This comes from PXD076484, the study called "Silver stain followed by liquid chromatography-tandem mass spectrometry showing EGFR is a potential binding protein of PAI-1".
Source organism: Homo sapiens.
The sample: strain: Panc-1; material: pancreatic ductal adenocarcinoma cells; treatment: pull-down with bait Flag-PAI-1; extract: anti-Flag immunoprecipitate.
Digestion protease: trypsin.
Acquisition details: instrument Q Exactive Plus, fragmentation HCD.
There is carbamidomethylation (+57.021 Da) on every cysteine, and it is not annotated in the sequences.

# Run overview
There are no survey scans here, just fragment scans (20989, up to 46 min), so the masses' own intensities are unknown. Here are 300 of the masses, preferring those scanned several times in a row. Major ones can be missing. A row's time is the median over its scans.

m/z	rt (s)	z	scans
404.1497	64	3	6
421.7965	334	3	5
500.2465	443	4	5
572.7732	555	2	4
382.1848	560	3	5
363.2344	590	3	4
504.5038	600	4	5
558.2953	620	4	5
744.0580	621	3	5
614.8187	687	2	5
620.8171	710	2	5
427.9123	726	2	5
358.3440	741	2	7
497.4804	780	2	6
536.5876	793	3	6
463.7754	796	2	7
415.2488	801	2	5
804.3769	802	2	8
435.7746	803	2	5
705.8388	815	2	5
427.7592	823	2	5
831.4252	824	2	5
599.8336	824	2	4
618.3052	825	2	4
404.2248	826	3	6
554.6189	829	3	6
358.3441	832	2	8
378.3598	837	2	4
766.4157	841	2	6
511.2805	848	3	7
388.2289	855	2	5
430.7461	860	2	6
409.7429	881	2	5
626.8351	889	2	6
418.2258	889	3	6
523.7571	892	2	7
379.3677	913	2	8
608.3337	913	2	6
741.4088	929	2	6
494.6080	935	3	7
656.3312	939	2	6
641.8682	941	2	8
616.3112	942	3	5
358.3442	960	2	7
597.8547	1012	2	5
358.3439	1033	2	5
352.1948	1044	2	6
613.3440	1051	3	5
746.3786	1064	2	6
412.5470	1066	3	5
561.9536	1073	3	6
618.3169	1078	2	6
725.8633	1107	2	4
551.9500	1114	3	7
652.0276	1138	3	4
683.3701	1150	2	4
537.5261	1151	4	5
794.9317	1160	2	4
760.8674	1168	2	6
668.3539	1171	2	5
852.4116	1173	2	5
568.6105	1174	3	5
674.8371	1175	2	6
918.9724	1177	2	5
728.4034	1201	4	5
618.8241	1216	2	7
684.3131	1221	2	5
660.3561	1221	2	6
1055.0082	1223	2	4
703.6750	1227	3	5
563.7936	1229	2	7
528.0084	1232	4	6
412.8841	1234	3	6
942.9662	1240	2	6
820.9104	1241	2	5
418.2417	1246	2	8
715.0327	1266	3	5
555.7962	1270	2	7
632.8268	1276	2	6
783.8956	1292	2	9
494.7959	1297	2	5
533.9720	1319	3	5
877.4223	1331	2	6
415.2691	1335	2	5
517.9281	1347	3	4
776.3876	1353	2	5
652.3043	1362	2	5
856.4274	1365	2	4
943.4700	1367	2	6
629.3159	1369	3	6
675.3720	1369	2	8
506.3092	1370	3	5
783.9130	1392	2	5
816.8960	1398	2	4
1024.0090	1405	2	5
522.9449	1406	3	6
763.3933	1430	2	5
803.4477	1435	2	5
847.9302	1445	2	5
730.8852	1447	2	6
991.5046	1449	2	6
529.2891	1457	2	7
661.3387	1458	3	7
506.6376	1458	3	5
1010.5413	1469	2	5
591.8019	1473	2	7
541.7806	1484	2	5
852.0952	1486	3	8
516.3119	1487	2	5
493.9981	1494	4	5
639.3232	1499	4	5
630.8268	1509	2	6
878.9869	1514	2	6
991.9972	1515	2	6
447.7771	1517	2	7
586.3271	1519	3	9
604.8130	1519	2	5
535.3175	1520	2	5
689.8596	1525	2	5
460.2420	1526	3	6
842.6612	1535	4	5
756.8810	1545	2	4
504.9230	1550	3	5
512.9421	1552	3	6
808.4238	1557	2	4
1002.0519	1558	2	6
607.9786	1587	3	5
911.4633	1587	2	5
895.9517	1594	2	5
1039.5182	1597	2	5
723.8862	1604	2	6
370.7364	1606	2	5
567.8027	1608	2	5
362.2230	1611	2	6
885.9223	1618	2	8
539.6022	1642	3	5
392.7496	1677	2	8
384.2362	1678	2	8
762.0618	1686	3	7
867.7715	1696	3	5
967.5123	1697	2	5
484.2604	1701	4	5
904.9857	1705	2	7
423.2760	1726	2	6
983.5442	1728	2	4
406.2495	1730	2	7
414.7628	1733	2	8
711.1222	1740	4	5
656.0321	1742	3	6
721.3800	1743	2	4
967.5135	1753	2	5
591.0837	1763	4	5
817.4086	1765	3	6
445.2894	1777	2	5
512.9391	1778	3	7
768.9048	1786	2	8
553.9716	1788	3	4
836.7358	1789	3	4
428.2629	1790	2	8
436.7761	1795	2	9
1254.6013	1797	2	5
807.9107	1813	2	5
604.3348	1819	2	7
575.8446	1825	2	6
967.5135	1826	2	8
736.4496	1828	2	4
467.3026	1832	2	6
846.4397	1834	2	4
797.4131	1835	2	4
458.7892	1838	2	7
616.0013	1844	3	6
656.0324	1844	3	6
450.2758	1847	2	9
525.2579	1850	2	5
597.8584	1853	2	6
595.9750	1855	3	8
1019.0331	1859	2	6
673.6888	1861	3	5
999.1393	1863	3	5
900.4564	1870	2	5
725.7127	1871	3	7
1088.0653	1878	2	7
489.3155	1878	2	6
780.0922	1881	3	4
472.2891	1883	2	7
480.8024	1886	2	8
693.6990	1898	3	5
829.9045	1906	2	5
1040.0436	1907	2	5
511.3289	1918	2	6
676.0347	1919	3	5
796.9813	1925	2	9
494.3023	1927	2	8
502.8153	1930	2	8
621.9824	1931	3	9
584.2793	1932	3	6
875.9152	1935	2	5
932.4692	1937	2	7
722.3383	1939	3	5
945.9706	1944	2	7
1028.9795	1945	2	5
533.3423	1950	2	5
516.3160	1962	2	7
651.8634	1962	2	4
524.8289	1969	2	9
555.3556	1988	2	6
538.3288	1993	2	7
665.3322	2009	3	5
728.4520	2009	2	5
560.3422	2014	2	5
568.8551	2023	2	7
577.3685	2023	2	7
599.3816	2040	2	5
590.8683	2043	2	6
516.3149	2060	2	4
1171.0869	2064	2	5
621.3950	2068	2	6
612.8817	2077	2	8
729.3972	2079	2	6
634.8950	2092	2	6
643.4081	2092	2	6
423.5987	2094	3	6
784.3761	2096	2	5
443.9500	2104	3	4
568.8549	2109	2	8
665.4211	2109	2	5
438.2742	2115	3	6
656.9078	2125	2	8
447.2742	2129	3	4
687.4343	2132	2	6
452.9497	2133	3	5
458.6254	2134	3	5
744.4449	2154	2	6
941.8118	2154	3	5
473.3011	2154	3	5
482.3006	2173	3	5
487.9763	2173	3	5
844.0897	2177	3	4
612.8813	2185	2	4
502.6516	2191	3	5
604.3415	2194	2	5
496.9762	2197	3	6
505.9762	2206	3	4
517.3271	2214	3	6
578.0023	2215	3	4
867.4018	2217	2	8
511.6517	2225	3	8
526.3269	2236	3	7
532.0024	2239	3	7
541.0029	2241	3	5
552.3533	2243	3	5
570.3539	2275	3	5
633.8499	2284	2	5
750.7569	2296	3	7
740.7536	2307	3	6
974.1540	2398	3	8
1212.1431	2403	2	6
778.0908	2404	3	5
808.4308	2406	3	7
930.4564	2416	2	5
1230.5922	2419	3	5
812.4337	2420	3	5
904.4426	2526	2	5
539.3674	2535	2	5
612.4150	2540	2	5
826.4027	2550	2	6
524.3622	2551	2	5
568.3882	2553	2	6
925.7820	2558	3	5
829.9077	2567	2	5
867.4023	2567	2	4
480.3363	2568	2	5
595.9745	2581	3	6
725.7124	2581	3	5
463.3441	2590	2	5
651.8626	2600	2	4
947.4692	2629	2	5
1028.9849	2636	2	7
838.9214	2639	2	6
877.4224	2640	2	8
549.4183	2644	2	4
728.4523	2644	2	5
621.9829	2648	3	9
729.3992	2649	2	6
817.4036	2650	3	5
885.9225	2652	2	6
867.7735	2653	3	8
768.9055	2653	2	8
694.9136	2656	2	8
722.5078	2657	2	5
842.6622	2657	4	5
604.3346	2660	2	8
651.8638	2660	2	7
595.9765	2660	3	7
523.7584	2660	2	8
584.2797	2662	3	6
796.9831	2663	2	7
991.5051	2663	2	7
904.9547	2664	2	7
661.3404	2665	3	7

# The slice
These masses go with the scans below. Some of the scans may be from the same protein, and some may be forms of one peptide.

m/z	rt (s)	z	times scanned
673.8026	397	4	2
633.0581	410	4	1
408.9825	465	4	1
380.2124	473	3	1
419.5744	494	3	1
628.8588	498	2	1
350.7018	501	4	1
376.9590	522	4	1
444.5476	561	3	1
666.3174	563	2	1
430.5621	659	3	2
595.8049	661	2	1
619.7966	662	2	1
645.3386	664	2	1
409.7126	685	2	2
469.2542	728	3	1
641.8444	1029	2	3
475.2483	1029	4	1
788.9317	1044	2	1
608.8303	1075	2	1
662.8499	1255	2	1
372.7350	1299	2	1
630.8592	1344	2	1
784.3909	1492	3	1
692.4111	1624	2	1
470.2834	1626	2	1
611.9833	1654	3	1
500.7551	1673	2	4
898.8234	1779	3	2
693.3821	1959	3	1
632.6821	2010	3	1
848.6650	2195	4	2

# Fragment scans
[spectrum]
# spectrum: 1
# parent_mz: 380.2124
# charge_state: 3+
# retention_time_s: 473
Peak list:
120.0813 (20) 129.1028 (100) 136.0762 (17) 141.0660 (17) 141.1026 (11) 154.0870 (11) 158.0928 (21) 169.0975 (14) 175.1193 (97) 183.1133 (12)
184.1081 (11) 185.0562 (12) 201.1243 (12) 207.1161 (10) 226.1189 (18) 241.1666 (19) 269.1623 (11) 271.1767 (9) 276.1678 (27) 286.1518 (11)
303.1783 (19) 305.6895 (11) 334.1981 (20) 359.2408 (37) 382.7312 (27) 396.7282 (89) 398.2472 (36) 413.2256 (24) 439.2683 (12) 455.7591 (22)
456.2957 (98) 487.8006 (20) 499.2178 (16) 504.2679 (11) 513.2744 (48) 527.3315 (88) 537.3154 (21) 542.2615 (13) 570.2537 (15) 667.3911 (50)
Ranking:
1. LEATGGPIPQR (confident, 98%)
From: Centrosome-associated protein CEP250 (CEP250, Q9BV73)
Matched peaks: [(158.0928, "y1-NH3"), (175.1193, "y1"), (286.1518, "y2-NH3"), (303.1783, "y2"), (305.6895, "y5++"), (334.1981, "y6++"), (504.2679, "y10-H2O++"), (513.2744, "y10++"), (667.3911, "y6")]

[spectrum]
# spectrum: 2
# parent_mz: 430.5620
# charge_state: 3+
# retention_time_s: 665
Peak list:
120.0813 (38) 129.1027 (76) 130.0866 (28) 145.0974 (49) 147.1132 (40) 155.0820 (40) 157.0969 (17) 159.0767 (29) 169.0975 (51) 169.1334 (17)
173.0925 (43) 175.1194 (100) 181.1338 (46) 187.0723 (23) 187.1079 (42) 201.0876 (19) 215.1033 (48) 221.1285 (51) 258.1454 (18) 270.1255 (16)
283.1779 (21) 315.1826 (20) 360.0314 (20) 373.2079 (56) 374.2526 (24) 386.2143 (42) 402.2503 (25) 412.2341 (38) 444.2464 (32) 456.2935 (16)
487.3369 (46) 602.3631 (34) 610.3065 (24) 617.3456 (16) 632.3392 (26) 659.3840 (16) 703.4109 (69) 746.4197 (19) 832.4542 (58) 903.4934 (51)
Ranking:
1. VDATAETDLAKR (confident, 99%)
From: Protein disulfide-isomerase A4 (PDIA4, P13667)
Matched peaks: [(175.1194, "y1"), (187.1079, "a2"), (215.1033, "b2"), (258.1454, "a3"), (374.2526, "y3"), (487.3369, "y4"), (602.3631, "y5"), (703.4109, "y6"), (832.4542, "y7"), (903.4934, "y8")]

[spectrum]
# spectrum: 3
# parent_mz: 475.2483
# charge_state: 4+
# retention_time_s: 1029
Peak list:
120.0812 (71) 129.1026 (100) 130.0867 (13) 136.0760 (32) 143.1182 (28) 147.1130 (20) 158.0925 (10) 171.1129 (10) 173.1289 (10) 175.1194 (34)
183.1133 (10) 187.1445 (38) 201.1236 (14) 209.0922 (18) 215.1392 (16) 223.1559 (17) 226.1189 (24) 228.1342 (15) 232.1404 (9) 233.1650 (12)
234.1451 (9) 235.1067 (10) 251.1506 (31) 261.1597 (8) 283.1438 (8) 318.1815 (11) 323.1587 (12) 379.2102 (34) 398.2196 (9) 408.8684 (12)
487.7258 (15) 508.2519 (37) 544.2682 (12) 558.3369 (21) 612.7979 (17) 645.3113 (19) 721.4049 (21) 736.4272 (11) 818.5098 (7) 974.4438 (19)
Ranking:
1. DKGIFLHLSNQHEFGR (confident, 98%)
From: Multifunctional procollagen lysine hydroxylase and glycosyltransferase LH3 (PLOD3, O60568)
Matched peaks: [(120.0812, "imm(F)"), (143.1182, "GI-CO internal"), (158.0925, "y1-NH3"), (171.1129, "GI internal"), (173.1289, "LS-CO internal"), (175.1194, "y1"), (183.1133, "LS-H2O internal"), (201.1236, "LS internal"), (223.1559, "LH-CO internal"), (226.1189, "b2-H2O"), (232.1404, "y2"), (233.1650, "IF-CO internal"), (251.1506, "LH internal"), (261.1597, "IF internal"), (283.1438, "b3-H2O"), (318.1815, "GIF internal"), (323.1587, "y5++"), (379.2102, "y3"), (398.2196, "FLH internal"), (408.8684, "y10+++"), (487.7258, "y8++"), (508.2519, "y4"), (544.2682, "y9++"), (612.7979, "y10++"), (645.3113, "y5"), (974.4438, "y8")]

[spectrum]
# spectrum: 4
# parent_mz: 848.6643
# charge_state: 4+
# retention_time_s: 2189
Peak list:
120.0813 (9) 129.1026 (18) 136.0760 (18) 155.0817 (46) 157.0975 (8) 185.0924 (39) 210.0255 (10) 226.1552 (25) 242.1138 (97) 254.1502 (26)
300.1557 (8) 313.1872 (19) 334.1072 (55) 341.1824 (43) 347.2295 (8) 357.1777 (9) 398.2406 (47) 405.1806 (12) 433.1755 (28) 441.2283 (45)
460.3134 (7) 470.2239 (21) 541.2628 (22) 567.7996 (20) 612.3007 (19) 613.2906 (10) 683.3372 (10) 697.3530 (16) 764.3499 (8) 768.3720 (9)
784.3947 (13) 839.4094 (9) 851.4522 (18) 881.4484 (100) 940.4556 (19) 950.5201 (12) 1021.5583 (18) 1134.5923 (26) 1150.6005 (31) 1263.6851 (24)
Ranking:
1. (+42.01)-AAGVEAAAEVAATEIKMEEESGAPGVPSGNGAPGPK (probable, 90%)
From: Heterogeneous nuclear ribonucleoprotein M (HNRNPM, P52272)
Matched peaks: [(129.1026, "y1-H2O"), (155.0817, "PG internal"), (157.0975, "a2"), (185.0924, "b2"), (226.1552, "y2-H2O"), (242.1138, "b3"), (254.1502, "PGV internal"), (300.1557, "VEA internal"), (313.1872, "a4"), (341.1824, "b4"), (357.1777, "AGVE internal"), (398.2406, "y4"), (441.2283, "y10++"), (470.2239, "b5"), (541.2628, "b6"), (567.7996, "y13++"), (612.3007, "b7"), (683.3372, "b8"), (784.3947, "y9"), (881.4484, "y10"), (1134.5923, "y13")]

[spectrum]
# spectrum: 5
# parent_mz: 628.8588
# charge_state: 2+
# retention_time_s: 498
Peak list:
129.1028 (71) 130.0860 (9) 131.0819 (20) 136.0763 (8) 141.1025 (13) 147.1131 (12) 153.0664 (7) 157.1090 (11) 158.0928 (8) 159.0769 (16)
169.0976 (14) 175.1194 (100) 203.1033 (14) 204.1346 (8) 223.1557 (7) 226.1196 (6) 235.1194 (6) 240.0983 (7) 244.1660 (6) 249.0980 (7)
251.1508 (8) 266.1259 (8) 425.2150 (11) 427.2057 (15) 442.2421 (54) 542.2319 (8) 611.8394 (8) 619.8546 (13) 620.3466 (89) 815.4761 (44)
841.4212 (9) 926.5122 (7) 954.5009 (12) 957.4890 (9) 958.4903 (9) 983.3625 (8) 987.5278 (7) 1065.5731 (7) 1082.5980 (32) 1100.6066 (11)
Ranking:
1. RLGDSSGPALKR (confident, 99%)
From: Septin-9 (SEPTIN9, Q9UHD8)
Matched peaks: [(141.1025, "PA-CO internal"), (157.1090, "y1-H2O"), (158.0928, "y1-NH3"), (169.0976, "PA internal"), (175.1194, "y1"), (226.1196, "GPA internal"), (425.2150, "b4-NH3"), (442.2421, "b4"), (619.8546, "prec-H2O++"), (620.3466, "prec-NH3++"), (815.4761, "y8"), (841.4212, "b9"), (926.5122, "a10"), (954.5009, "b10"), (987.5278, "y10"), (1065.5731, "b11-NH3"), (1082.5980, "b11"), (1100.6066, "y11")]

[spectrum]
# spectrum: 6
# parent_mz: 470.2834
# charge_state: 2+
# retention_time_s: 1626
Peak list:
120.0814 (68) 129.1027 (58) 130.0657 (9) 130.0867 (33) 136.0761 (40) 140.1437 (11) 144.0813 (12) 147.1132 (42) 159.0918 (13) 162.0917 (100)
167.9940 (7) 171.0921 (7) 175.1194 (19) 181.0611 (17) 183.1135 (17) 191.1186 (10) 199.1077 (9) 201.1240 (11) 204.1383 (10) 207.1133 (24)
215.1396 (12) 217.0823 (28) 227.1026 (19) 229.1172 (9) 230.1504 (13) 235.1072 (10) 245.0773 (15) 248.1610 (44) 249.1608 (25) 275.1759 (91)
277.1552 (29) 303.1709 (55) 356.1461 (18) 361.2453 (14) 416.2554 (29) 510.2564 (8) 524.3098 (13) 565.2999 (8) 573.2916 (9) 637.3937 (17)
Ranking:
1. (+42.01)-FLYIITK (possible, 40%)
2. (+42.01)-FLYLLTK (possible, 40%)
From: Tubulin-specific chaperone D (TBCD, Q9BTW9) (or a close relative)
Matched peaks (first sequence): [(120.0814, "imm(F)"), (129.1027, "y1-H2O"), (130.0867, "y1-NH3"), (136.0761, "imm(Y)"), (147.1132, "y1"), (162.0917, "a1"), (215.1396, "IT internal"), (230.1504, "y2-H2O"), (248.1610, "y2"), (249.1608, "LY-CO internal"), (275.1759, "a2"), (277.1552, "LY internal"), (303.1709, "b2"), (361.2453, "y3"), (637.3937, "y5")]

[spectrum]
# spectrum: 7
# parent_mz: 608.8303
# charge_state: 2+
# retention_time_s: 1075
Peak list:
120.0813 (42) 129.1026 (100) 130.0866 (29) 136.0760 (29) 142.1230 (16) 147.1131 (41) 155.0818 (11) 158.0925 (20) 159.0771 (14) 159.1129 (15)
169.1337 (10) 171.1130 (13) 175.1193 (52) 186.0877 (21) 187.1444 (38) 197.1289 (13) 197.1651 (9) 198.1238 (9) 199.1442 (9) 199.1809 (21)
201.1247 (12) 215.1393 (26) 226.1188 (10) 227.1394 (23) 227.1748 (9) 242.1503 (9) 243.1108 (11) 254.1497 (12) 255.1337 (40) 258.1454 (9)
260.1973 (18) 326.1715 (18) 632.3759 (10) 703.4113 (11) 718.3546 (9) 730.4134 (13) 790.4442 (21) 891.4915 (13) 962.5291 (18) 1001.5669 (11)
Ranking:
1. (+26.02)-IDATSASVLASR (probable, 85%)
From: Protein disulfide-isomerase A4 (PDIA4, P13667)
Matched peaks: [(158.0925, "y1-NH3"), (175.1193, "y1"), (227.1394, "a2"), (255.1337, "b2"), (258.1454, "ASV internal"), (326.1715, "b3"), (632.3759, "y6"), (703.4113, "y7"), (790.4442, "y8"), (891.4915, "y9"), (962.5291, "y10")]

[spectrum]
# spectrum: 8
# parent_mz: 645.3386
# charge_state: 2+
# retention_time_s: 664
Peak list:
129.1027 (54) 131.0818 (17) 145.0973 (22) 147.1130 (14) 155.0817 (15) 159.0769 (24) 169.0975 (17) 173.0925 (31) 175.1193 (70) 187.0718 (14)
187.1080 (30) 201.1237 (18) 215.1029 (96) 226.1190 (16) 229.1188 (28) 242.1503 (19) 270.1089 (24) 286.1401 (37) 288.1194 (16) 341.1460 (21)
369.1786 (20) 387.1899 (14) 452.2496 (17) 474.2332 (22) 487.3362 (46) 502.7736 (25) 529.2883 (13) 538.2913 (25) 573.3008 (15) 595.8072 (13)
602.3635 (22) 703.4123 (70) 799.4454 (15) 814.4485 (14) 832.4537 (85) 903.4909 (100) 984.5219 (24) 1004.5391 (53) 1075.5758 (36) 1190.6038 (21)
The same neutral mass as scan 2, at another charge and at about the same time. Shared peaks include that scan's b2, y1, y4, y5, y6, y7 and y8.
Ranking:
1. VDATAETDLAKR (confident, 99%)
From: Protein disulfide-isomerase A4 (PDIA4, P13667)
Matched peaks: [(145.0973, "AT-CO internal"), (155.0817, "AT-H2O internal"), (159.0769, "DA-CO internal"), (173.0925, "AT internal"), (175.1193, "y1"), (187.0718, "DA internal"), (187.1080, "a2"), (201.1237, "DL-CO internal"), (215.1029, "b2"), (229.1188, "DL internal"), (270.1089, "DAT-H2O internal"), (286.1401, "b3"), (288.1194, "DAT internal"), (369.1786, "b4-H2O"), (387.1899, "b4"), (452.2496, "y8++"), (487.3362, "y4"), (502.7736, "y9++"), (529.2883, "y10-H2O++"), (538.2913, "y10++"), (595.8072, "y11++"), (602.3635, "y5"), (703.4123, "y6"), (814.4485, "y7-H2O"), (832.4537, "y7"), (903.4909, "y8"), (1004.5391, "y9"), (1075.5758, "y10"), (1190.6038, "y11")]

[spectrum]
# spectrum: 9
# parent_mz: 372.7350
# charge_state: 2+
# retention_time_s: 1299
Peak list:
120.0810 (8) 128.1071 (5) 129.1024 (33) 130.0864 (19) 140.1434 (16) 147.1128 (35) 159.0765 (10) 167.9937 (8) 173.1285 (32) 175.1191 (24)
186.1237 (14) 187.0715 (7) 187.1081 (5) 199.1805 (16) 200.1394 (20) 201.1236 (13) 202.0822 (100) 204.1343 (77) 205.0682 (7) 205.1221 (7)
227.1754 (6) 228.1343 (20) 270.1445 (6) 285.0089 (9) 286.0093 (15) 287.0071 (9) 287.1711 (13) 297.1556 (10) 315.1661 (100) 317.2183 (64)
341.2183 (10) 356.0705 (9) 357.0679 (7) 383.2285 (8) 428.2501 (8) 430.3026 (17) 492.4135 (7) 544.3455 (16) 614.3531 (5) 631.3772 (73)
Ranking:
1. EGKLVAK (possible, 40%)
2. AKDVAIK (unlikely, 20%)
Matched peaks (first sequence): [(129.1024, "y1-H2O"), (130.0864, "y1-NH3"), (147.1128, "y1"), (159.0765, "a2"), (187.0715, "b2"), (200.1394, "y2-H2O"), (201.1236, "y2-NH3"), (287.1711, "a3"), (297.1556, "b3-H2O"), (315.1661, "b3"), (317.2183, "y3"), (428.2501, "b4"), (430.3026, "y4")]

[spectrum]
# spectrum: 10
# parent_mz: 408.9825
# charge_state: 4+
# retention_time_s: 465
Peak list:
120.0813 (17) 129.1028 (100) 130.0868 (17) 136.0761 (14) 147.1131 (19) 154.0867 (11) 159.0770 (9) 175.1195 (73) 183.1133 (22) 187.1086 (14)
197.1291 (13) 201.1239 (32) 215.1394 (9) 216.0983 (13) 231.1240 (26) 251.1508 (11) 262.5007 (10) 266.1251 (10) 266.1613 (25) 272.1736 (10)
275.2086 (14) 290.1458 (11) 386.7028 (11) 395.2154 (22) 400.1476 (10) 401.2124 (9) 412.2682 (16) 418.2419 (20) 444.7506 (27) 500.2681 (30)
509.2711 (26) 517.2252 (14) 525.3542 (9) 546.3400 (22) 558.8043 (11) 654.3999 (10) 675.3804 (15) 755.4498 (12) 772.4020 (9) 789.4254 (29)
Ranking:
1. IKHQEELTELHKK (probable, 90%)
From: Autophagy-related protein 16-1 (ATG16L1, Q676U5)
Matched peaks: [(129.1028, "y1-H2O"), (130.0868, "y1-NH3"), (147.1131, "y1"), (275.2086, "y2"), (412.2682, "y3"), (525.3542, "y4"), (654.3999, "y5"), (755.4498, "y6")]
Apparently also in the isolation window: VGGTSDVEVNEKKDR, charge 4, m/z 408.96; its peaks: y1 175.1195, y2 290.1458, y3 418.2419, b6 517.2252, y4 546.3400, y5 675.3804, y6 789.4254

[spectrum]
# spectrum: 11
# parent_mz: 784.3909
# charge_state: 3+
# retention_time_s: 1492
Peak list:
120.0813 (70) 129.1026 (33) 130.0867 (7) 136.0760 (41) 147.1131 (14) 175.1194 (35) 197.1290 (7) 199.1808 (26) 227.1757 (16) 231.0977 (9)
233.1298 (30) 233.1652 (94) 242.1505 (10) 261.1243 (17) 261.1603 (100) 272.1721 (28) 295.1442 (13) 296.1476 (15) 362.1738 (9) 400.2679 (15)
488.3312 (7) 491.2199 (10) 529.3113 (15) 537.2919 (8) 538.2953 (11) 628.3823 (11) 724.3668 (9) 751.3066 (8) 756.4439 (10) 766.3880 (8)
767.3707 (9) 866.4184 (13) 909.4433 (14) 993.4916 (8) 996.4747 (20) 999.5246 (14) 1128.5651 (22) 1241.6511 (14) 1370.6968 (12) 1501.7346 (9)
Ranking:
1. LFVPYTEMEIENEQVEKPR (confident, 99%)
From: Rab proteins geranylgeranyltransferase component A 1 (CHM, P24386)
Matched peaks: [(120.0813, "imm(F)"), (136.0760, "imm(Y)"), (175.1194, "y1"), (197.1290, "VP internal"), (231.0977, "TE internal"), (233.1298, "PY-CO internal"), (233.1652, "a2"), (261.1243, "PY internal"), (261.1603, "b2"), (272.1721, "y2"), (362.1738, "PYT internal"), (400.2679, "y3"), (529.3113, "y4"), (628.3823, "y5"), (756.4439, "y6"), (866.4184, "y14++"), (996.4747, "y16++"), (999.5246, "y8"), (1128.5651, "y9"), (1241.6511, "y10"), (1370.6968, "y11"), (1501.7346, "y12")]

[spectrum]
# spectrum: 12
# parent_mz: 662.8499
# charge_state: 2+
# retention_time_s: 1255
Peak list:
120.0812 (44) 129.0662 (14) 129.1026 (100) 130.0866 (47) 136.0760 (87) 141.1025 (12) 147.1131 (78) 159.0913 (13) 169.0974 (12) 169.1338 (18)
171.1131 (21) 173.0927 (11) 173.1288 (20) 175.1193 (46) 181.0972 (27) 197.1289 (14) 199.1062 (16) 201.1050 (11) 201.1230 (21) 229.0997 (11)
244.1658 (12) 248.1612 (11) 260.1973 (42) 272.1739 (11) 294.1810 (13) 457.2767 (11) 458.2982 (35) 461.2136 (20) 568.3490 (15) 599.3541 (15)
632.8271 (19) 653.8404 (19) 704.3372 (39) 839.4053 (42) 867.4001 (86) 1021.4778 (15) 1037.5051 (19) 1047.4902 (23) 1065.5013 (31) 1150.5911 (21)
Ranking:
1. (+42.01)-RFDVSGYPTLK (possible, 40%)
2. (+42.01)-RFDVSGYPTIK (possible, 40%)
From: Protein disulfide-isomerase A4 (PDIA4, P13667), if the peptide is right
Matched peaks (first sequence): [(120.0812, "imm(F)"), (129.1026, "y1-H2O"), (130.0866, "y1-NH3"), (136.0760, "imm(Y)"), (147.1131, "y1"), (171.1131, "PT-CO internal"), (181.0972, "PT-H2O internal"), (199.1062, "PT internal"), (260.1973, "y2"), (458.2982, "y4"), (461.2136, "b3"), (653.8404, "prec-H2O++"), (704.3372, "b6"), (839.4053, "a7"), (867.4001, "b7"), (1037.5051, "a9"), (1047.4902, "b9-H2O"), (1065.5013, "b9")]

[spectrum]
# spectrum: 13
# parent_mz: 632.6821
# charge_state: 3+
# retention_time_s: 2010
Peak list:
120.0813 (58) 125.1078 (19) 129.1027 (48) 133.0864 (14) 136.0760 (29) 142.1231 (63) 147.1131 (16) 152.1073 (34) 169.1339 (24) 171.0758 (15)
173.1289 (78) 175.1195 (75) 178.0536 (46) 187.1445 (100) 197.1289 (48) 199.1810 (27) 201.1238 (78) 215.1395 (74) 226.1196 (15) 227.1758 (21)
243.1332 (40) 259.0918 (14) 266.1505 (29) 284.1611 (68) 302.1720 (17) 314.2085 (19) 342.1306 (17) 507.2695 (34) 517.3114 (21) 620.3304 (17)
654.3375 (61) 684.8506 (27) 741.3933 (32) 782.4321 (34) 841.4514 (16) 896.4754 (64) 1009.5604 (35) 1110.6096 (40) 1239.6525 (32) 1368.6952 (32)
Ranking:
1. LTSLLEETLNKFNFAR (confident, 99%)
From: Nuclear receptor-binding protein (NRBP1, Q9UHY1)
Matched peaks: [(120.0813, "imm(F)"), (173.1289, "SL-CO internal"), (175.1195, "y1"), (187.1445, "a2"), (197.1289, "b2-H2O"), (199.1810, "LL-CO internal"), (201.1238, "SL internal"), (215.1395, "b2"), (227.1758, "LL internal"), (243.1332, "LE internal"), (259.0918, "EE internal"), (284.1611, "b3-H2O"), (302.1720, "b3"), (314.2085, "SLL internal"), (507.2695, "y4"), (620.3304, "y10++"), (654.3375, "y5"), (684.8506, "y11++"), (741.3933, "y12++"), (782.4321, "y6"), (841.4514, "y14++"), (896.4754, "y7"), (1009.5604, "y8"), (1110.6096, "y9"), (1239.6525, "y10"), (1368.6952, "y11")]

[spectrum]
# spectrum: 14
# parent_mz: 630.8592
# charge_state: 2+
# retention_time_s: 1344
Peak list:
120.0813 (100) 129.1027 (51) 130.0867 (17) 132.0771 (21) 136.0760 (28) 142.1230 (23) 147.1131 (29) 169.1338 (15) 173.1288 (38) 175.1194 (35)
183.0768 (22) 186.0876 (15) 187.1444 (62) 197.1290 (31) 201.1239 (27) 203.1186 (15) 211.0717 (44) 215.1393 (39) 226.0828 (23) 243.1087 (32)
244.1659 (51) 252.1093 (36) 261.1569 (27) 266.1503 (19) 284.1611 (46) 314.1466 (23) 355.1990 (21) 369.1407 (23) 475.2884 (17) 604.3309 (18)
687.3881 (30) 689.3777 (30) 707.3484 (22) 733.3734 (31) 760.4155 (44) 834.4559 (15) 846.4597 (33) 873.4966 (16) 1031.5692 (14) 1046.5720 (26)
Against scan 13, this peptide measures about 635.32 Da lighter. Recurring here: scan 13's b2. Moved by the same mass: that scan's y6 to 147.1131 (y1 here), y7 to 261.1569 (y2 here), y9 to 475.2884 (y4 here), y10 to 604.3309 (y5 here), y11 to 733.3734 (y6 here).
Ranking:
1. LTSLLEETLNK (confident, 99%)
From: Nuclear receptor-binding protein (NRBP1, Q9UHY1)
Matched peaks: [(129.1027, "y1-H2O"), (130.0867, "y1-NH3"), (147.1131, "y1"), (187.1444, "a2"), (197.1290, "b2-H2O"), (215.1393, "b2"), (261.1569, "y2"), (284.1611, "b3-H2O"), (475.2884, "y4"), (604.3309, "y5"), (733.3734, "y6"), (846.4597, "y7"), (1046.5720, "y9")]

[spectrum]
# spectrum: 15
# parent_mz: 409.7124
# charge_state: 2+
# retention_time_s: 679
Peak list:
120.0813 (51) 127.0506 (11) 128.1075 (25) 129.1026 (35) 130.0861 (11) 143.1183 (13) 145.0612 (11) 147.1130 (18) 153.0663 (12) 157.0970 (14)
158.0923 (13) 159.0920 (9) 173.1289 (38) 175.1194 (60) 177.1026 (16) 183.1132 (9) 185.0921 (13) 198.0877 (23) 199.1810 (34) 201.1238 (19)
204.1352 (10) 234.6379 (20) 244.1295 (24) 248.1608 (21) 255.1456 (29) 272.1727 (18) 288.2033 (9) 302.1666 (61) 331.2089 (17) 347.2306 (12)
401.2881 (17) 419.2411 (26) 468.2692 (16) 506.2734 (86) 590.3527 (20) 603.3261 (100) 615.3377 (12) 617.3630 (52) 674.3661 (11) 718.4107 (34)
Ranking:
1. GSAQRDGK (probable, 90%)
From: Pre-rRNA-processing protein TSR1 homolog (TSR1, Q2NL82)
Matched peaks: [(127.0506, "b2-H2O"), (129.1026, "y1-H2O"), (130.0861, "y1-NH3"), (145.0612, "b2"), (147.1130, "y1"), (198.0877, "b3-H2O"), (204.1352, "y2"), (302.1666, "y5++"), (603.3261, "y5"), (674.3661, "y6")]

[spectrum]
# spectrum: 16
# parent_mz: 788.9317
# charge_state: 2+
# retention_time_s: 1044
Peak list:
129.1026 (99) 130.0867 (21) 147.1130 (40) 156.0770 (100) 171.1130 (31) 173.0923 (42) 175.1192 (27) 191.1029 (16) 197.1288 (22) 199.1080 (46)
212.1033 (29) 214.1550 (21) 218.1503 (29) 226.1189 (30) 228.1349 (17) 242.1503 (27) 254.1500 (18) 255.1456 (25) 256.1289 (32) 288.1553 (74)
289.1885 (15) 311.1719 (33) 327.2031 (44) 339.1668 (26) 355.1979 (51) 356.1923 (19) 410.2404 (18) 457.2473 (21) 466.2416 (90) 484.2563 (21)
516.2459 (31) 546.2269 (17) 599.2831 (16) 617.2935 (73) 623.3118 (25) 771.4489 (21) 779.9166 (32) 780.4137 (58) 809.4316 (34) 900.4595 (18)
Ranking:
1. QLNVNAKPFVPNVH (likely, 75%)
From: Isoform 2 of Eukaryotic peptide chain release factor GTP-binding subunit ERF3A (GSPT1, P15170-2) (or a close relative), if the peptide is right
Matched peaks: [(156.0770, "y1"), (214.1550, "a2"), (242.1503, "b2"), (255.1456, "y2"), (311.1719, "VPN internal"), (327.2031, "LNV internal"), (339.1668, "b3-NH3"), (356.1923, "b3"), (410.2404, "VPNV internal"), (466.2416, "y4"), (623.3118, "b6-NH3"), (780.4137, "prec-NH3++"), (809.4316, "y7")]

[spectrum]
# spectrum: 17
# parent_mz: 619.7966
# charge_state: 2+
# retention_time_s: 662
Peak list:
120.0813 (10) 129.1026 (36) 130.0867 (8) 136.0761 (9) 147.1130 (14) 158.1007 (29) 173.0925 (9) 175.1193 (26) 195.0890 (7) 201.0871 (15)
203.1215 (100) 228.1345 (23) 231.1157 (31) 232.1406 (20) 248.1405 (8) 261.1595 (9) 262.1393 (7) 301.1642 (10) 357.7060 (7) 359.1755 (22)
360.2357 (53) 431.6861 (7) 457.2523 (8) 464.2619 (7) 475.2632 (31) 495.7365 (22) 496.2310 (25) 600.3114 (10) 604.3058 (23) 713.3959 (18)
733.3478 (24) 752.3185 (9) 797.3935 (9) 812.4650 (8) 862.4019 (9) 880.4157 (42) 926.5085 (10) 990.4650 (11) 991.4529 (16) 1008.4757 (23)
Ranking:
1. MVGTKSEAQCK (probable, 90%)
From: Nuclear receptor corepressor 1 (NCOR1, O75376)
Matched peaks: [(129.1026, "y1-H2O"), (130.0867, "y1-NH3"), (147.1130, "y1"), (203.1215, "a2"), (231.1157, "b2"), (495.7365, "y9-H2O++"), (496.2310, "y9-NH3++"), (604.3058, "b6"), (733.3478, "b7"), (990.4650, "y9-H2O"), (991.4529, "y9-NH3"), (1008.4757, "y9")]
Apparently also in the isolation window: EALNVINTHTK, charge 2, m/z 620.34; its peaks: b2 201.0871, y5 600.3114, y6 713.3959, y7 812.4650, y8 926.5085

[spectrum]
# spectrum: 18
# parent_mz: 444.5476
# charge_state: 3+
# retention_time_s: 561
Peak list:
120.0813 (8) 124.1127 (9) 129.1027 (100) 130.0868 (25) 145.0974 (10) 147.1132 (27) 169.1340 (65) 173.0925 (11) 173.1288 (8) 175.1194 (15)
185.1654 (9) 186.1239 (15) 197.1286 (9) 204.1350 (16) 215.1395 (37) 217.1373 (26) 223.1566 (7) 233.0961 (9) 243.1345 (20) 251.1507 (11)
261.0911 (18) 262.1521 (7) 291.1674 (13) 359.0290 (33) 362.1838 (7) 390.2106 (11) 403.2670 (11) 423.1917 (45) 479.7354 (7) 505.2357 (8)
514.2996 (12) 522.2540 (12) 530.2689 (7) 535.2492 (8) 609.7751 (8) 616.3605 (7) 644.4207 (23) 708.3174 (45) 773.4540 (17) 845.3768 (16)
Ranking:
1. LMELHGEGSSSGK (confident, 98%)
From: Small ribosomal subunit protein eS1 (RPS3A, P61247)
Matched peaks: [(129.1027, "y1-H2O"), (130.0868, "y1-NH3"), (147.1132, "y1"), (186.1239, "y2-H2O"), (204.1350, "y2"), (217.1373, "a2"), (291.1674, "y3"), (423.1917, "y9++"), (479.7354, "y10++"), (522.2540, "y6"), (535.2492, "y11-H2O++"), (609.7751, "y12++"), (708.3174, "y8"), (845.3768, "y9")]

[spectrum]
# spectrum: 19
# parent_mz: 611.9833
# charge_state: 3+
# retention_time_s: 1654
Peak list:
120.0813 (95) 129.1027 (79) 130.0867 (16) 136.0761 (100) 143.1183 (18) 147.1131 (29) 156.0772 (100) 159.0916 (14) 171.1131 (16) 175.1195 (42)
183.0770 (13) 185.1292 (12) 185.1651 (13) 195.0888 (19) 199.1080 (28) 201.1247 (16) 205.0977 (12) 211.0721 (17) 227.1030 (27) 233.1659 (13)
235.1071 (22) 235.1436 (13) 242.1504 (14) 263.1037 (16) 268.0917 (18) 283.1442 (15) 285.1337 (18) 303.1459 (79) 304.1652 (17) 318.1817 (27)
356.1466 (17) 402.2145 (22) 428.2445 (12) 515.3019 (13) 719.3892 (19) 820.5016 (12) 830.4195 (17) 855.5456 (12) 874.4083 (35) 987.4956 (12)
Ranking:
1. KLADQCTGLQGFLVFH (confident, 99%)
From: Tubulin alpha-1A chain (TUBA1A, Q71U36) (or a close relative)
Matched peaks: [(120.0813, "imm(F)"), (156.0772, "y1"), (285.1337, "y2-H2O"), (303.1459, "y2"), (318.1817, "GFL internal"), (402.2145, "y3"), (515.3019, "y4"), (719.3892, "y6"), (830.4195, "y7-NH3"), (874.4083, "b8"), (987.4956, "b9")]

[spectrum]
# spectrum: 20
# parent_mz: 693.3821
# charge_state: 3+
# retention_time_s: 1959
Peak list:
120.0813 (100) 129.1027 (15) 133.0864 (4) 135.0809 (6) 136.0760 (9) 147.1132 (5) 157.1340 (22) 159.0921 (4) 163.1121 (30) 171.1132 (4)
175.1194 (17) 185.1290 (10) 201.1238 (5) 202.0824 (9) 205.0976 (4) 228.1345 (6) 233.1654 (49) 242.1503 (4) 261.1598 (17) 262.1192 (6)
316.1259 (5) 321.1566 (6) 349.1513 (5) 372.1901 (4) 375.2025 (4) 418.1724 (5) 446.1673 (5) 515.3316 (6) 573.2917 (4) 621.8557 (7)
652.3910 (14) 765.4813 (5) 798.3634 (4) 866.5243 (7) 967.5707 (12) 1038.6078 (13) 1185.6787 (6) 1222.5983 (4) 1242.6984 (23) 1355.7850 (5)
Ranking:
1. FLNSGGFIGFATTIHQIVR (confident, 99%)
From: Multifunctional procollagen lysine hydroxylase and glycosyltransferase LH3 (PLOD3, O60568)
Matched peaks: [(120.0813, "imm(F)"), (171.1132, "IG internal"), (175.1194, "y1"), (202.0824, "NS internal"), (205.0976, "GF internal"), (228.1345, "LN internal"), (233.1654, "a2"), (242.1503, "QI internal"), (261.1598, "b2"), (262.1192, "GGF internal"), (316.1259, "NSGG internal"), (349.1513, "SGGF internal"), (372.1901, "LNSG internal"), (375.2025, "b3"), (515.3316, "y4"), (621.8557, "y11++"), (652.3910, "y5"), (765.4813, "y6"), (866.5243, "y7"), (967.5707, "y8"), (1038.6078, "y9"), (1185.6787, "y10"), (1242.6984, "y11"), (1355.7850, "y12")]

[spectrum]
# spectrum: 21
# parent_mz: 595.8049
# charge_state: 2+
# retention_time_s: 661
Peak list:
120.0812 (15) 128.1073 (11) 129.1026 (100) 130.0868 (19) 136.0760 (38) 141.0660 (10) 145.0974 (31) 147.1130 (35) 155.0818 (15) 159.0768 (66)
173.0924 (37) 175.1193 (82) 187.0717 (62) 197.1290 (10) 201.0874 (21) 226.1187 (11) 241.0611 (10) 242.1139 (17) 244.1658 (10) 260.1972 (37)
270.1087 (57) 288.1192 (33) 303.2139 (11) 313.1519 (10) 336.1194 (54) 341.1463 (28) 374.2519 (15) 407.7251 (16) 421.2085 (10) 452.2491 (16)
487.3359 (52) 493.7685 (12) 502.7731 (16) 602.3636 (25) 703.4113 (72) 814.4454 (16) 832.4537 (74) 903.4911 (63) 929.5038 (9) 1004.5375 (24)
Relative to scan 8, this peptide measures about 99.07 Da lighter. Shared peaks include scan 8's y4, y5, y6, y7, y8, y8++, y9 and y9++. Shifted by that mass: that scan's b3 to 187.0717 (b2 here), b4 to 288.1192 (b3 here).
Ranking:
1. DATAETDLAKR (confident, 99%)
From: Protein disulfide-isomerase A4 (PDIA4, P13667)
Matched peaks: [(145.0974, "AT-CO internal"), (155.0818, "AT-H2O internal"), (159.0768, "a2"), (173.0924, "AT internal"), (175.1193, "y1"), (187.0717, "b2"), (201.0874, "AE internal"), (270.1087, "b3-H2O"), (288.1192, "b3"), (303.2139, "y2"), (341.1463, "b4-H2O"), (374.2519, "y3"), (407.7251, "y7-H2O++"), (452.2491, "y8++"), (487.3359, "y4"), (493.7685, "y9-H2O++"), (502.7731, "y9++"), (602.3636, "y5"), (703.4113, "y6"), (814.4454, "y7-H2O"), (832.4537, "y7"), (903.4911, "y8"), (1004.5375, "y9")]

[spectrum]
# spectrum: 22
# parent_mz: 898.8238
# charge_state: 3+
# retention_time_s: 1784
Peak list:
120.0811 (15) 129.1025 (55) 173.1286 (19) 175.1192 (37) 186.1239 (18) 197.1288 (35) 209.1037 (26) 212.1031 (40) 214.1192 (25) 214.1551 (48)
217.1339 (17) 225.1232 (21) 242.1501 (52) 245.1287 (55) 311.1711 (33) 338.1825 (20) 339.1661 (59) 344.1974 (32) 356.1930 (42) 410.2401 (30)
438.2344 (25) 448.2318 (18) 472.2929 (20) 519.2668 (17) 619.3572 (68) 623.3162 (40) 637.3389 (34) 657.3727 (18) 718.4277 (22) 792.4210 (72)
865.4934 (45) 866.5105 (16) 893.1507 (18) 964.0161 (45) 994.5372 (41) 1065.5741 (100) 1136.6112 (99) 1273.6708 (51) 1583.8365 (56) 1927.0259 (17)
Ranking:
1. QLNVNAKPFVPNVHAAEFVPSFLR (confident, 99%)
From: Isoform 2 of Eukaryotic peptide chain release factor GTP-binding subunit ERF3A (GSPT1, P15170-2) (or a close relative)
Matched peaks: [(120.0811, "imm(F)"), (175.1192, "y1"), (186.1239, "NV-CO internal"), (197.1288, "VP internal"), (209.1037, "HA internal"), (212.1031, "PN internal"), (214.1192, "NV internal"), (214.1551, "a2"), (217.1339, "PF-CO internal"), (225.1232, "b2-NH3"), (242.1501, "b2"), (245.1287, "PF internal"), (311.1711, "VPN internal"), (338.1825, "b3-H2O"), (339.1661, "b3-NH3"), (344.1974, "PFV internal"), (356.1930, "b3"), (410.2401, "VPNV internal"), (438.2344, "b4-NH3"), (448.2318, "PNVH internal"), (472.2929, "KPFV internal"), (519.2668, "PNVHA internal"), (619.3572, "y5"), (623.3162, "b6-NH3"), (637.3389, "y11++"), (718.4277, "y6"), (792.4210, "y14++"), (865.4934, "b8"), (893.1507, "prec-NH3+++"), (964.0161, "y17++"), (994.5372, "y8"), (1065.5741, "y9"), (1136.6112, "y10"), (1273.6708, "y11"), (1583.8365, "y14"), (1927.0259, "y17")]

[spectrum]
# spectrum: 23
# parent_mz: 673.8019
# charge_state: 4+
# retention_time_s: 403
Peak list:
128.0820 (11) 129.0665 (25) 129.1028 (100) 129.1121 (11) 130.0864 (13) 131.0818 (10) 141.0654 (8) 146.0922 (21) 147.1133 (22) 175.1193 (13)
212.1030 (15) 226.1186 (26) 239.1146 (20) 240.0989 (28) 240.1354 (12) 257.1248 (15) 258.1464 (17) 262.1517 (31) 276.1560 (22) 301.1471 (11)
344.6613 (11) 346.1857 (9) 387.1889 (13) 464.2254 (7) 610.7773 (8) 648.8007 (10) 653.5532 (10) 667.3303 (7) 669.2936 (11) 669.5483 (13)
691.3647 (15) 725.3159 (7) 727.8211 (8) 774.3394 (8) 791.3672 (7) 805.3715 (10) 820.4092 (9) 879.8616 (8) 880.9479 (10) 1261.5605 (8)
Ranking:
1. QQPQHSSSSN(+0.98)GVKM(+15.99)ENDESAKEEK as its M+1 isotope (likely, 75%)
2. QQPQHSSSSNGVKM(+15.99)EN(+0.98)DESAKEEK as its M+1 isotope (unlikely, 10%)
From: Myelin expression factor 2 (MYEF2, Q9P2K5)
Matched peaks (first sequence): [(129.1028, "y1-H2O"), (130.0864, "y1-NH3"), (147.1133, "y1"), (239.1146, "b2-H2O"), (240.0989, "b2-NH3"), (257.1248, "b2"), (258.1464, "y2-H2O"), (276.1560, "y2"), (301.1471, "b5-H2O++"), (344.6613, "b6-H2O++"), (346.1857, "y6++"), (387.1889, "y3-H2O"), (464.2254, "b4-H2O"), (669.2936, "prec-NH3++++"), (669.5483, "prec-NH3++++ iso1"), (691.3647, "y6"), (805.3715, "y14++"), (820.4092, "y7"), (1261.5605, "y11-CH4SO")]

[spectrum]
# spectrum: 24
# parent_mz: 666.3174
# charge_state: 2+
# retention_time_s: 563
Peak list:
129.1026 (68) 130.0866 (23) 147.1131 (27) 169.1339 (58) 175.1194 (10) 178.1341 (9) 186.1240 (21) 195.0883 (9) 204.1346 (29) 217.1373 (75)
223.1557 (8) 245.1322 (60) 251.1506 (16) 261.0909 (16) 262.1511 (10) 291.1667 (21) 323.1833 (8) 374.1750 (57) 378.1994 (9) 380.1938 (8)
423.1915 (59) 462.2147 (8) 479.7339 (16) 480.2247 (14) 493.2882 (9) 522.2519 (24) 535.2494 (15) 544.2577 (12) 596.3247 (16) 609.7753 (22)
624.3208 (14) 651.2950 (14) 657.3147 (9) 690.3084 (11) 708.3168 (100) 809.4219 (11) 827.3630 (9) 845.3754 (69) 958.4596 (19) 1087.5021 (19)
Same neutral mass as scan 18, in a different charge state and at about the same time. Shared peaks include that scan's y2, y3, y6, y8, y9, y9++, y10++ and y12++.
Ranking:
1. LMELHGEGSSSGK (confident, 99%)
From: Small ribosomal subunit protein eS1 (RPS3A, P61247)
Matched peaks: [(129.1026, "y1-H2O"), (130.0866, "y1-NH3"), (147.1131, "y1"), (186.1240, "y2-H2O"), (195.0883, "HG internal"), (204.1346, "y2"), (217.1373, "a2"), (223.1557, "LH-CO internal"), (245.1322, "b2"), (251.1506, "LH internal"), (261.0909, "ME internal"), (291.1667, "y3"), (374.1750, "b3"), (378.1994, "y4"), (380.1938, "ELH internal"), (423.1915, "y9++"), (479.7339, "y10++"), (522.2519, "y6"), (535.2494, "y11-H2O++"), (544.2577, "y11++"), (596.3247, "a5"), (609.7753, "y12++"), (624.3208, "b5"), (651.2950, "y7"), (657.3147, "prec-H2O++"), (690.3084, "y8-H2O"), (708.3168, "y8"), (827.3630, "y9-H2O"), (845.3754, "y9"), (958.4596, "y10"), (1087.5021, "y11")]

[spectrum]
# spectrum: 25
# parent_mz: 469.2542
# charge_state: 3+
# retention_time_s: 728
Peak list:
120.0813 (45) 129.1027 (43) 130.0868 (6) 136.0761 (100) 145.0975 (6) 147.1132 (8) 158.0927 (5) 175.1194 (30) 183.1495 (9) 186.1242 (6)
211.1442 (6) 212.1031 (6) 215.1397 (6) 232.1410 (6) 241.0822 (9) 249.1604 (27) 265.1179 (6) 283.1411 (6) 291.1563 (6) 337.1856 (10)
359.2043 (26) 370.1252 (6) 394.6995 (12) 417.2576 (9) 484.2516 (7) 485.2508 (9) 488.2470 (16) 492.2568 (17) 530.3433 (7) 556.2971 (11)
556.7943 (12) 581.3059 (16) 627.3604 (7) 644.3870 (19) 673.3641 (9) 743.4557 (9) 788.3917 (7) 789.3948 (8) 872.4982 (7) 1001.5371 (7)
Ranking:
1. YLQEEVNINRK (confident, 99%)
From: Septin-9 (SEPTIN9, Q9UHD8)
Matched peaks: [(129.1027, "y1-H2O"), (130.0868, "y1-NH3"), (136.0761, "imm(Y)"), (147.1132, "y1"), (249.1604, "a2"), (417.2576, "y3"), (530.3433, "y4"), (556.2971, "y9-H2O++"), (556.7943, "y9-NH3++"), (627.3604, "y5-NH3"), (644.3870, "y5"), (743.4557, "y6"), (872.4982, "y7"), (1001.5371, "y8")]

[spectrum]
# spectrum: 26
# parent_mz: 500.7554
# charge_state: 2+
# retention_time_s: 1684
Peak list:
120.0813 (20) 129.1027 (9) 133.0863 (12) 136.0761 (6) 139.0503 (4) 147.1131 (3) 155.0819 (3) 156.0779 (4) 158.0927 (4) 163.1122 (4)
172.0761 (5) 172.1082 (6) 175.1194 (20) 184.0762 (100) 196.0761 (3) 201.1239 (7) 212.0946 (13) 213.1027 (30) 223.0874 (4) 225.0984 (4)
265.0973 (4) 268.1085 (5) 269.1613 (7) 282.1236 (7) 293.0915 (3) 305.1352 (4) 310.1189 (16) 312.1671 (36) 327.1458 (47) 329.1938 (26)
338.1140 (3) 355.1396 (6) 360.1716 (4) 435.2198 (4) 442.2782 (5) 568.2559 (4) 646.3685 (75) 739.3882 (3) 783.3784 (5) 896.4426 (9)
Ranking: none found

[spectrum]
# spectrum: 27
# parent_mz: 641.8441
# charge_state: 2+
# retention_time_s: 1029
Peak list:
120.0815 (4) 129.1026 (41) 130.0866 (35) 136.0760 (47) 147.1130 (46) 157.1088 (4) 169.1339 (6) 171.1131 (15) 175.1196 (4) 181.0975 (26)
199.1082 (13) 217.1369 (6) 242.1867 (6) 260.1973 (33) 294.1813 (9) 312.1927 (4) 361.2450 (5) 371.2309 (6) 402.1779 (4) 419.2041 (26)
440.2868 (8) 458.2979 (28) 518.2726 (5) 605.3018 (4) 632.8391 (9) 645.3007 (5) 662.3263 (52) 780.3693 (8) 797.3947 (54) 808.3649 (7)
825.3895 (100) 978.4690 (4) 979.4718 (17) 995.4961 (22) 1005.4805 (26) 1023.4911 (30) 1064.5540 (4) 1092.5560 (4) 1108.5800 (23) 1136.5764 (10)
Ranking:
1. RFDVSGYPTLK (possible, 50%)
2. RFDVSGYPTIK (possible, 50%)
From: Protein disulfide-isomerase A4 (PDIA4, P13667)
Matched peaks (first sequence): [(120.0815, "imm(F)"), (129.1026, "y1-H2O"), (130.0866, "y1-NH3"), (136.0760, "imm(Y)"), (147.1130, "y1"), (171.1131, "PT-CO internal"), (181.0975, "PT-H2O internal"), (199.1082, "PT internal"), (242.1867, "y2-H2O"), (260.1973, "y2"), (294.1813, "PTL-H2O internal"), (312.1927, "PTL internal"), (361.2450, "y3"), (402.1779, "b3-NH3"), (419.2041, "b3"), (440.2868, "y4-H2O"), (458.2979, "y4"), (518.2726, "b4"), (605.3018, "b5"), (632.8391, "prec-H2O++"), (645.3007, "b6-NH3"), (662.3263, "b6"), (797.3947, "a7"), (808.3649, "b7-NH3"), (825.3895, "b7"), (995.4961, "a9"), (1005.4805, "b9-H2O"), (1023.4911, "b9"), (1108.5800, "a10"), (1136.5764, "b10")]

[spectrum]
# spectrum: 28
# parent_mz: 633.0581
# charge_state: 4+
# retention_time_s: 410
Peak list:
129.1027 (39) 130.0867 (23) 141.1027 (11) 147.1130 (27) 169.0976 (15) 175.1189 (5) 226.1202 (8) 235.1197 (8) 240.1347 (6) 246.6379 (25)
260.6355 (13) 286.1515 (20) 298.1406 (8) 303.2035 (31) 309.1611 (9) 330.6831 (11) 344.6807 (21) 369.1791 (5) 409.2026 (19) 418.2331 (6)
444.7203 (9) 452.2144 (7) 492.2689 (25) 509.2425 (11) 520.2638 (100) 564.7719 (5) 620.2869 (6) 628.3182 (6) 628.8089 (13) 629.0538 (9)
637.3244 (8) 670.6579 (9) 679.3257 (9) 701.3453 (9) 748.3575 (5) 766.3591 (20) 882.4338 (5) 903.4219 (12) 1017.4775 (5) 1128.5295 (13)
Ranking:
1. REPHPAEAEKQQPQHSSSSN(+0.98)GVK (confident, 98%)
From: Myelin expression factor 2 (MYEF2, Q9P2K5)
Matched peaks: [(129.1027, "y1-H2O"), (130.0867, "y1-NH3"), (141.1027, "PA-CO internal"), (147.1130, "y1"), (169.0976, "PA internal"), (226.1202, "QP internal"), (235.1197, "PH internal"), (260.6355, "b4++"), (286.1515, "b2"), (298.1406, "PAE internal"), (303.2035, "y3"), (309.1611, "b5++"), (344.6807, "b6++"), (369.1791, "PAEA internal"), (409.2026, "b7++"), (418.2331, "y4"), (444.7203, "b8++"), (452.2144, "y9++"), (492.2689, "a4"), (509.2425, "b9++"), (520.2638, "b4"), (564.7719, "y11++"), (620.2869, "y12-NH3++"), (628.3182, "b11-H2O++"), (637.3244, "b11++"), (670.6579, "y19+++"), (679.3257, "y7"), (701.3453, "b12++"), (766.3591, "y8"), (882.4338, "b15++"), (903.4219, "y9"), (1017.4775, "b9"), (1128.5295, "y11")]

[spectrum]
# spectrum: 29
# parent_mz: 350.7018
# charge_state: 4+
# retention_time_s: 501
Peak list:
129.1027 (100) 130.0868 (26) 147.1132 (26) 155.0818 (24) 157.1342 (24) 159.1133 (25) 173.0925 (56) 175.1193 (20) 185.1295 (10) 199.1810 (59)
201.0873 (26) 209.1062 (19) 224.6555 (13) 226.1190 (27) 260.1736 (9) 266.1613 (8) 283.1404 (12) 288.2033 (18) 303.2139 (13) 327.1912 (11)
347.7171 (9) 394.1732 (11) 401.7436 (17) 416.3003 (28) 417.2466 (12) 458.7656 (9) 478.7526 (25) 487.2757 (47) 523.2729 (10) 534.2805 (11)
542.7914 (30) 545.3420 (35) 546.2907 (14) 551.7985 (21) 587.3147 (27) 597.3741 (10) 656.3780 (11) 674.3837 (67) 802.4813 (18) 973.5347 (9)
Ranking:
1. LIAEGNKEELRK (probable, 90%)
From: Phosphopentomutase (PGM2, Q96G03)
Matched peaks: [(129.1027, "y1-H2O"), (130.0868, "y1-NH3"), (147.1132, "y1"), (157.1342, "IA-CO internal"), (173.0925, "AE-CO internal"), (185.1295, "IA internal"), (199.1810, "a2"), (201.0873, "AE internal"), (303.2139, "y2"), (401.7436, "y6++"), (416.3003, "y3"), (458.7656, "y7++"), (487.2757, "y8++"), (542.7914, "y9-H2O++"), (545.3420, "y4"), (551.7985, "y9++"), (587.3147, "y10++"), (656.3780, "y5-H2O"), (674.3837, "y5"), (802.4813, "y6"), (973.5347, "y8")]

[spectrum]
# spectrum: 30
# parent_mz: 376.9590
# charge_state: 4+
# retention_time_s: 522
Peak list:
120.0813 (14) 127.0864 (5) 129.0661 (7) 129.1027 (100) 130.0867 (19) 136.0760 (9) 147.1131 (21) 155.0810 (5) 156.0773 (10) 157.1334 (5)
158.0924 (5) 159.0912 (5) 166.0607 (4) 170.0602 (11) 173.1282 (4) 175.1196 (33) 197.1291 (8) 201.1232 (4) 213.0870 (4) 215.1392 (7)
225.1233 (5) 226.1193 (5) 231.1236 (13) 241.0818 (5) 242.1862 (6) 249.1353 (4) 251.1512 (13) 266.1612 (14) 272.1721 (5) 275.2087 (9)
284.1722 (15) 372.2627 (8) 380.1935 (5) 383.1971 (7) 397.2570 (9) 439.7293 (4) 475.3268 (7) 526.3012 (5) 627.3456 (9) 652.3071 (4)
Against scan 10, the neutral mass is about 128.09 Da lighter. Recurring here: scan 10's y1. Shifted by that mass: that scan's y3 to 284.1722 (y2 here), y4 to 397.2570 (y3 here), y5 to 526.3012 (y4 here), y6 to 627.3456 (y5 here).
Ranking:
1. IKHQEELTELHK (confident, 99%)
From: Autophagy-related protein 16-1 (ATG16L1, Q676U5)
Matched peaks: [(127.0864, "b3+++"), (129.1027, "y1-H2O"), (130.0867, "y1-NH3"), (147.1131, "y1"), (242.1862, "b2"), (266.1612, "y2-H2O"), (284.1722, "y2"), (380.1935, "ELH internal"), (383.1971, "b6++"), (397.2570, "y3"), (526.3012, "y4"), (627.3456, "y5")]

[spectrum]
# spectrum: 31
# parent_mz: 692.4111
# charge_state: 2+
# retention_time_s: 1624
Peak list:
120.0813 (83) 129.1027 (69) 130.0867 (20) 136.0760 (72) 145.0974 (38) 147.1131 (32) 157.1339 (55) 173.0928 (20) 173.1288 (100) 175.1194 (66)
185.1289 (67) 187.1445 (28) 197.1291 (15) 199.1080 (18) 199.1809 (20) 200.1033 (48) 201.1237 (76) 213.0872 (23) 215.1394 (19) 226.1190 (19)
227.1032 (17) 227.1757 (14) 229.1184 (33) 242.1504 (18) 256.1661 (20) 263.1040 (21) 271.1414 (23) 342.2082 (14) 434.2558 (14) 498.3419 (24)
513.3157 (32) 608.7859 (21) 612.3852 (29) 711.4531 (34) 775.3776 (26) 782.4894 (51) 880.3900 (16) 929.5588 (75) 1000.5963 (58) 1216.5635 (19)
Ranking:
1. ALAQAFAVNPLLR (confident, 99%)
From: Ran GTPase-activating protein 1 (RANGAP1, P46060)
Matched peaks: [(120.0813, "imm(F)"), (157.1339, "a2"), (175.1194, "y1"), (185.1289, "b2"), (256.1661, "b3"), (271.1414, "AQA internal"), (498.3419, "y4"), (612.3852, "y5"), (711.4531, "y6"), (782.4894, "y7"), (929.5588, "y8"), (1000.5963, "y9")]

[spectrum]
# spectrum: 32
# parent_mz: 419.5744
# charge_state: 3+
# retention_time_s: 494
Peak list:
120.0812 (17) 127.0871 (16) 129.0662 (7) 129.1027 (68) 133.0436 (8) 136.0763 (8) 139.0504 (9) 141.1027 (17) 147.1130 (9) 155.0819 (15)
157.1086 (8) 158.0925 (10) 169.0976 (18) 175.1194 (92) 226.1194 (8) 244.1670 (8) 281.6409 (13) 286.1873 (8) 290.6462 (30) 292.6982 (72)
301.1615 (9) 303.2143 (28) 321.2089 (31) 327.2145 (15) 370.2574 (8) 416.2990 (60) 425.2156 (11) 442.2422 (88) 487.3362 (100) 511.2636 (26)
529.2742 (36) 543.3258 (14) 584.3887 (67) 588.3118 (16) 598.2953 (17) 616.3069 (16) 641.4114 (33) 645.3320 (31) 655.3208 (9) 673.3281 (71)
Ranking:
1. RLGDSSGPALKR (confident, 99%)
From: Septin-9 (SEPTIN9, Q9UHD8)
Matched peaks: [(127.0871, "b2-NH3++"), (141.1027, "PA-CO internal"), (155.0819, "GP internal"), (157.1086, "y1-H2O"), (158.0925, "y1-NH3"), (169.0976, "PA internal"), (175.1194, "y1"), (226.1194, "GPA internal"), (286.1873, "y2-NH3"), (292.6982, "y5++"), (303.2143, "y2"), (321.2089, "y6++"), (327.2145, "b3"), (416.2990, "y3"), (425.2156, "b4-NH3"), (442.2422, "b4"), (487.3362, "y4"), (511.2636, "b5-H2O"), (529.2742, "b5"), (584.3887, "y5"), (588.3118, "a6"), (598.2953, "b6-H2O"), (616.3069, "b6"), (641.4114, "y6"), (645.3320, "a7"), (655.3208, "b7-H2O"), (673.3281, "b7")]

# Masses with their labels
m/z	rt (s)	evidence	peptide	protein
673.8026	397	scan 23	QQPQHSSSSN(+0.98)GVKM(+15.99)ENDESAKEEK as its M+1 isotope (uncertain)	MYEF2
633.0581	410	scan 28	REPHPAEAEKQQPQHSSSSN(+0.98)GVK	MYEF2
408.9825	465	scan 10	IKHQEELTELHKK	ATG16L1
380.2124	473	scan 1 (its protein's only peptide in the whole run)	LEATGGPIPQR	CEP250 (rests on one peptide)
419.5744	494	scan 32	RLGDSSGPALKR	SEPTIN9
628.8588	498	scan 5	RLGDSSGPALKR	SEPTIN9
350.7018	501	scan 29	LIAEGNKEELRK	PGM2
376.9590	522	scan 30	IKHQEELTELHK	ATG16L1
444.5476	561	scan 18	LMELHGEGSSSGK	RPS3A
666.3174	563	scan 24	LMELHGEGSSSGK	RPS3A
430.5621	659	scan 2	VDATAETDLAKR	PDIA4
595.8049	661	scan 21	DATAETDLAKR	PDIA4
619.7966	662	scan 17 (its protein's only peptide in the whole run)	MVGTKSEAQCK	NCOR1 (rests on one peptide)
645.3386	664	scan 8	VDATAETDLAKR	PDIA4
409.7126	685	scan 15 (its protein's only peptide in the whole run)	GSAQRDGK	TSR1 (rests on one peptide)
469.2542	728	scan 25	YLQEEVNINRK	SEPTIN9
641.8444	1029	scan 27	RFDVSGYPTLK (I or L uncertain)	PDIA4
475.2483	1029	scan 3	DKGIFLHLSNQHEFGR	PLOD3
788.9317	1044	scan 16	QLNVNAKPFVPNVH (uncertain)	GSPT1 (or a close relative), if the peptide is right
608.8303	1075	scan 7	(+26.02)-IDATSASVLASR	PDIA4
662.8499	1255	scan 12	(+42.01)-RFDVSGYPTLK (only a guess)	PDIA4, if the peptide is right
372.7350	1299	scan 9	EGKLVAK (only a guess)	-
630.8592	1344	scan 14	LTSLLEETLNK	NRBP1
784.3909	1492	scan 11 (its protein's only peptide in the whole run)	LFVPYTEMEIENEQVEKPR	CHM (rests on one peptide)
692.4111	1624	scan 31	ALAQAFAVNPLLR	RANGAP1
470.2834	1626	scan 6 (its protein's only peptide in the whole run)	(+42.01)-FLYIITK (I or L uncertain)	TBCD (or a close relative) (rests on one peptide)
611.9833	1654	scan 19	KLADQCTGLQGFLVFH	TUBA1A (or a close relative)
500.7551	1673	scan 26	unlabelled	-
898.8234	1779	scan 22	QLNVNAKPFVPNVHAAEFVPSFLR	GSPT1 (or a close relative)
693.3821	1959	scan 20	FLNSGGFIGFATTIHQIVR	PLOD3
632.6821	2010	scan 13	LTSLLEETLNKFNFAR	NRBP1
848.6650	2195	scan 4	(+42.01)-AAGVEAAAEVAATEIKMEEESGAPGVPSGNGAPGPK	HNRNPM

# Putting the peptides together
- Scans 2, 7, 8, 21 and 27: 4 peptides of Protein disulfide-isomerase A4 (PDIA4, P13667). These scans cover residues 120-141 and 235-246 of its 645 residues. Scan 12 may belong here too.
- Scans 3 and 20: 2 peptides of Multifunctional procollagen lysine hydroxylase and glycosyltransferase LH3 (PLOD3, O60568). These scans cover residues 163-181 and 499-514 of its 738 residues.
- Scans 5, 25 and 32: 2 peptides of Septin-9 (SEPTIN9, Q9UHD8). These scans cover residues 18-29 and 390-400 of its 586 residues.
- Scans 10 and 30: 2 peptides of Autophagy-related protein 16-1 (ATG16L1, Q676U5). These scans cover residues 90-102 of its 607 residues.
- Scans 13 and 14: 2 peptides of Nuclear receptor-binding protein (NRBP1, Q9UHY1). These scans cover residues 507-522 of its 535 residues.
- Scans 23 and 28: 2 peptides of Myelin expression factor 2 (MYEF2, Q9P2K5). These scans cover residues 31-64 of its 600 residues.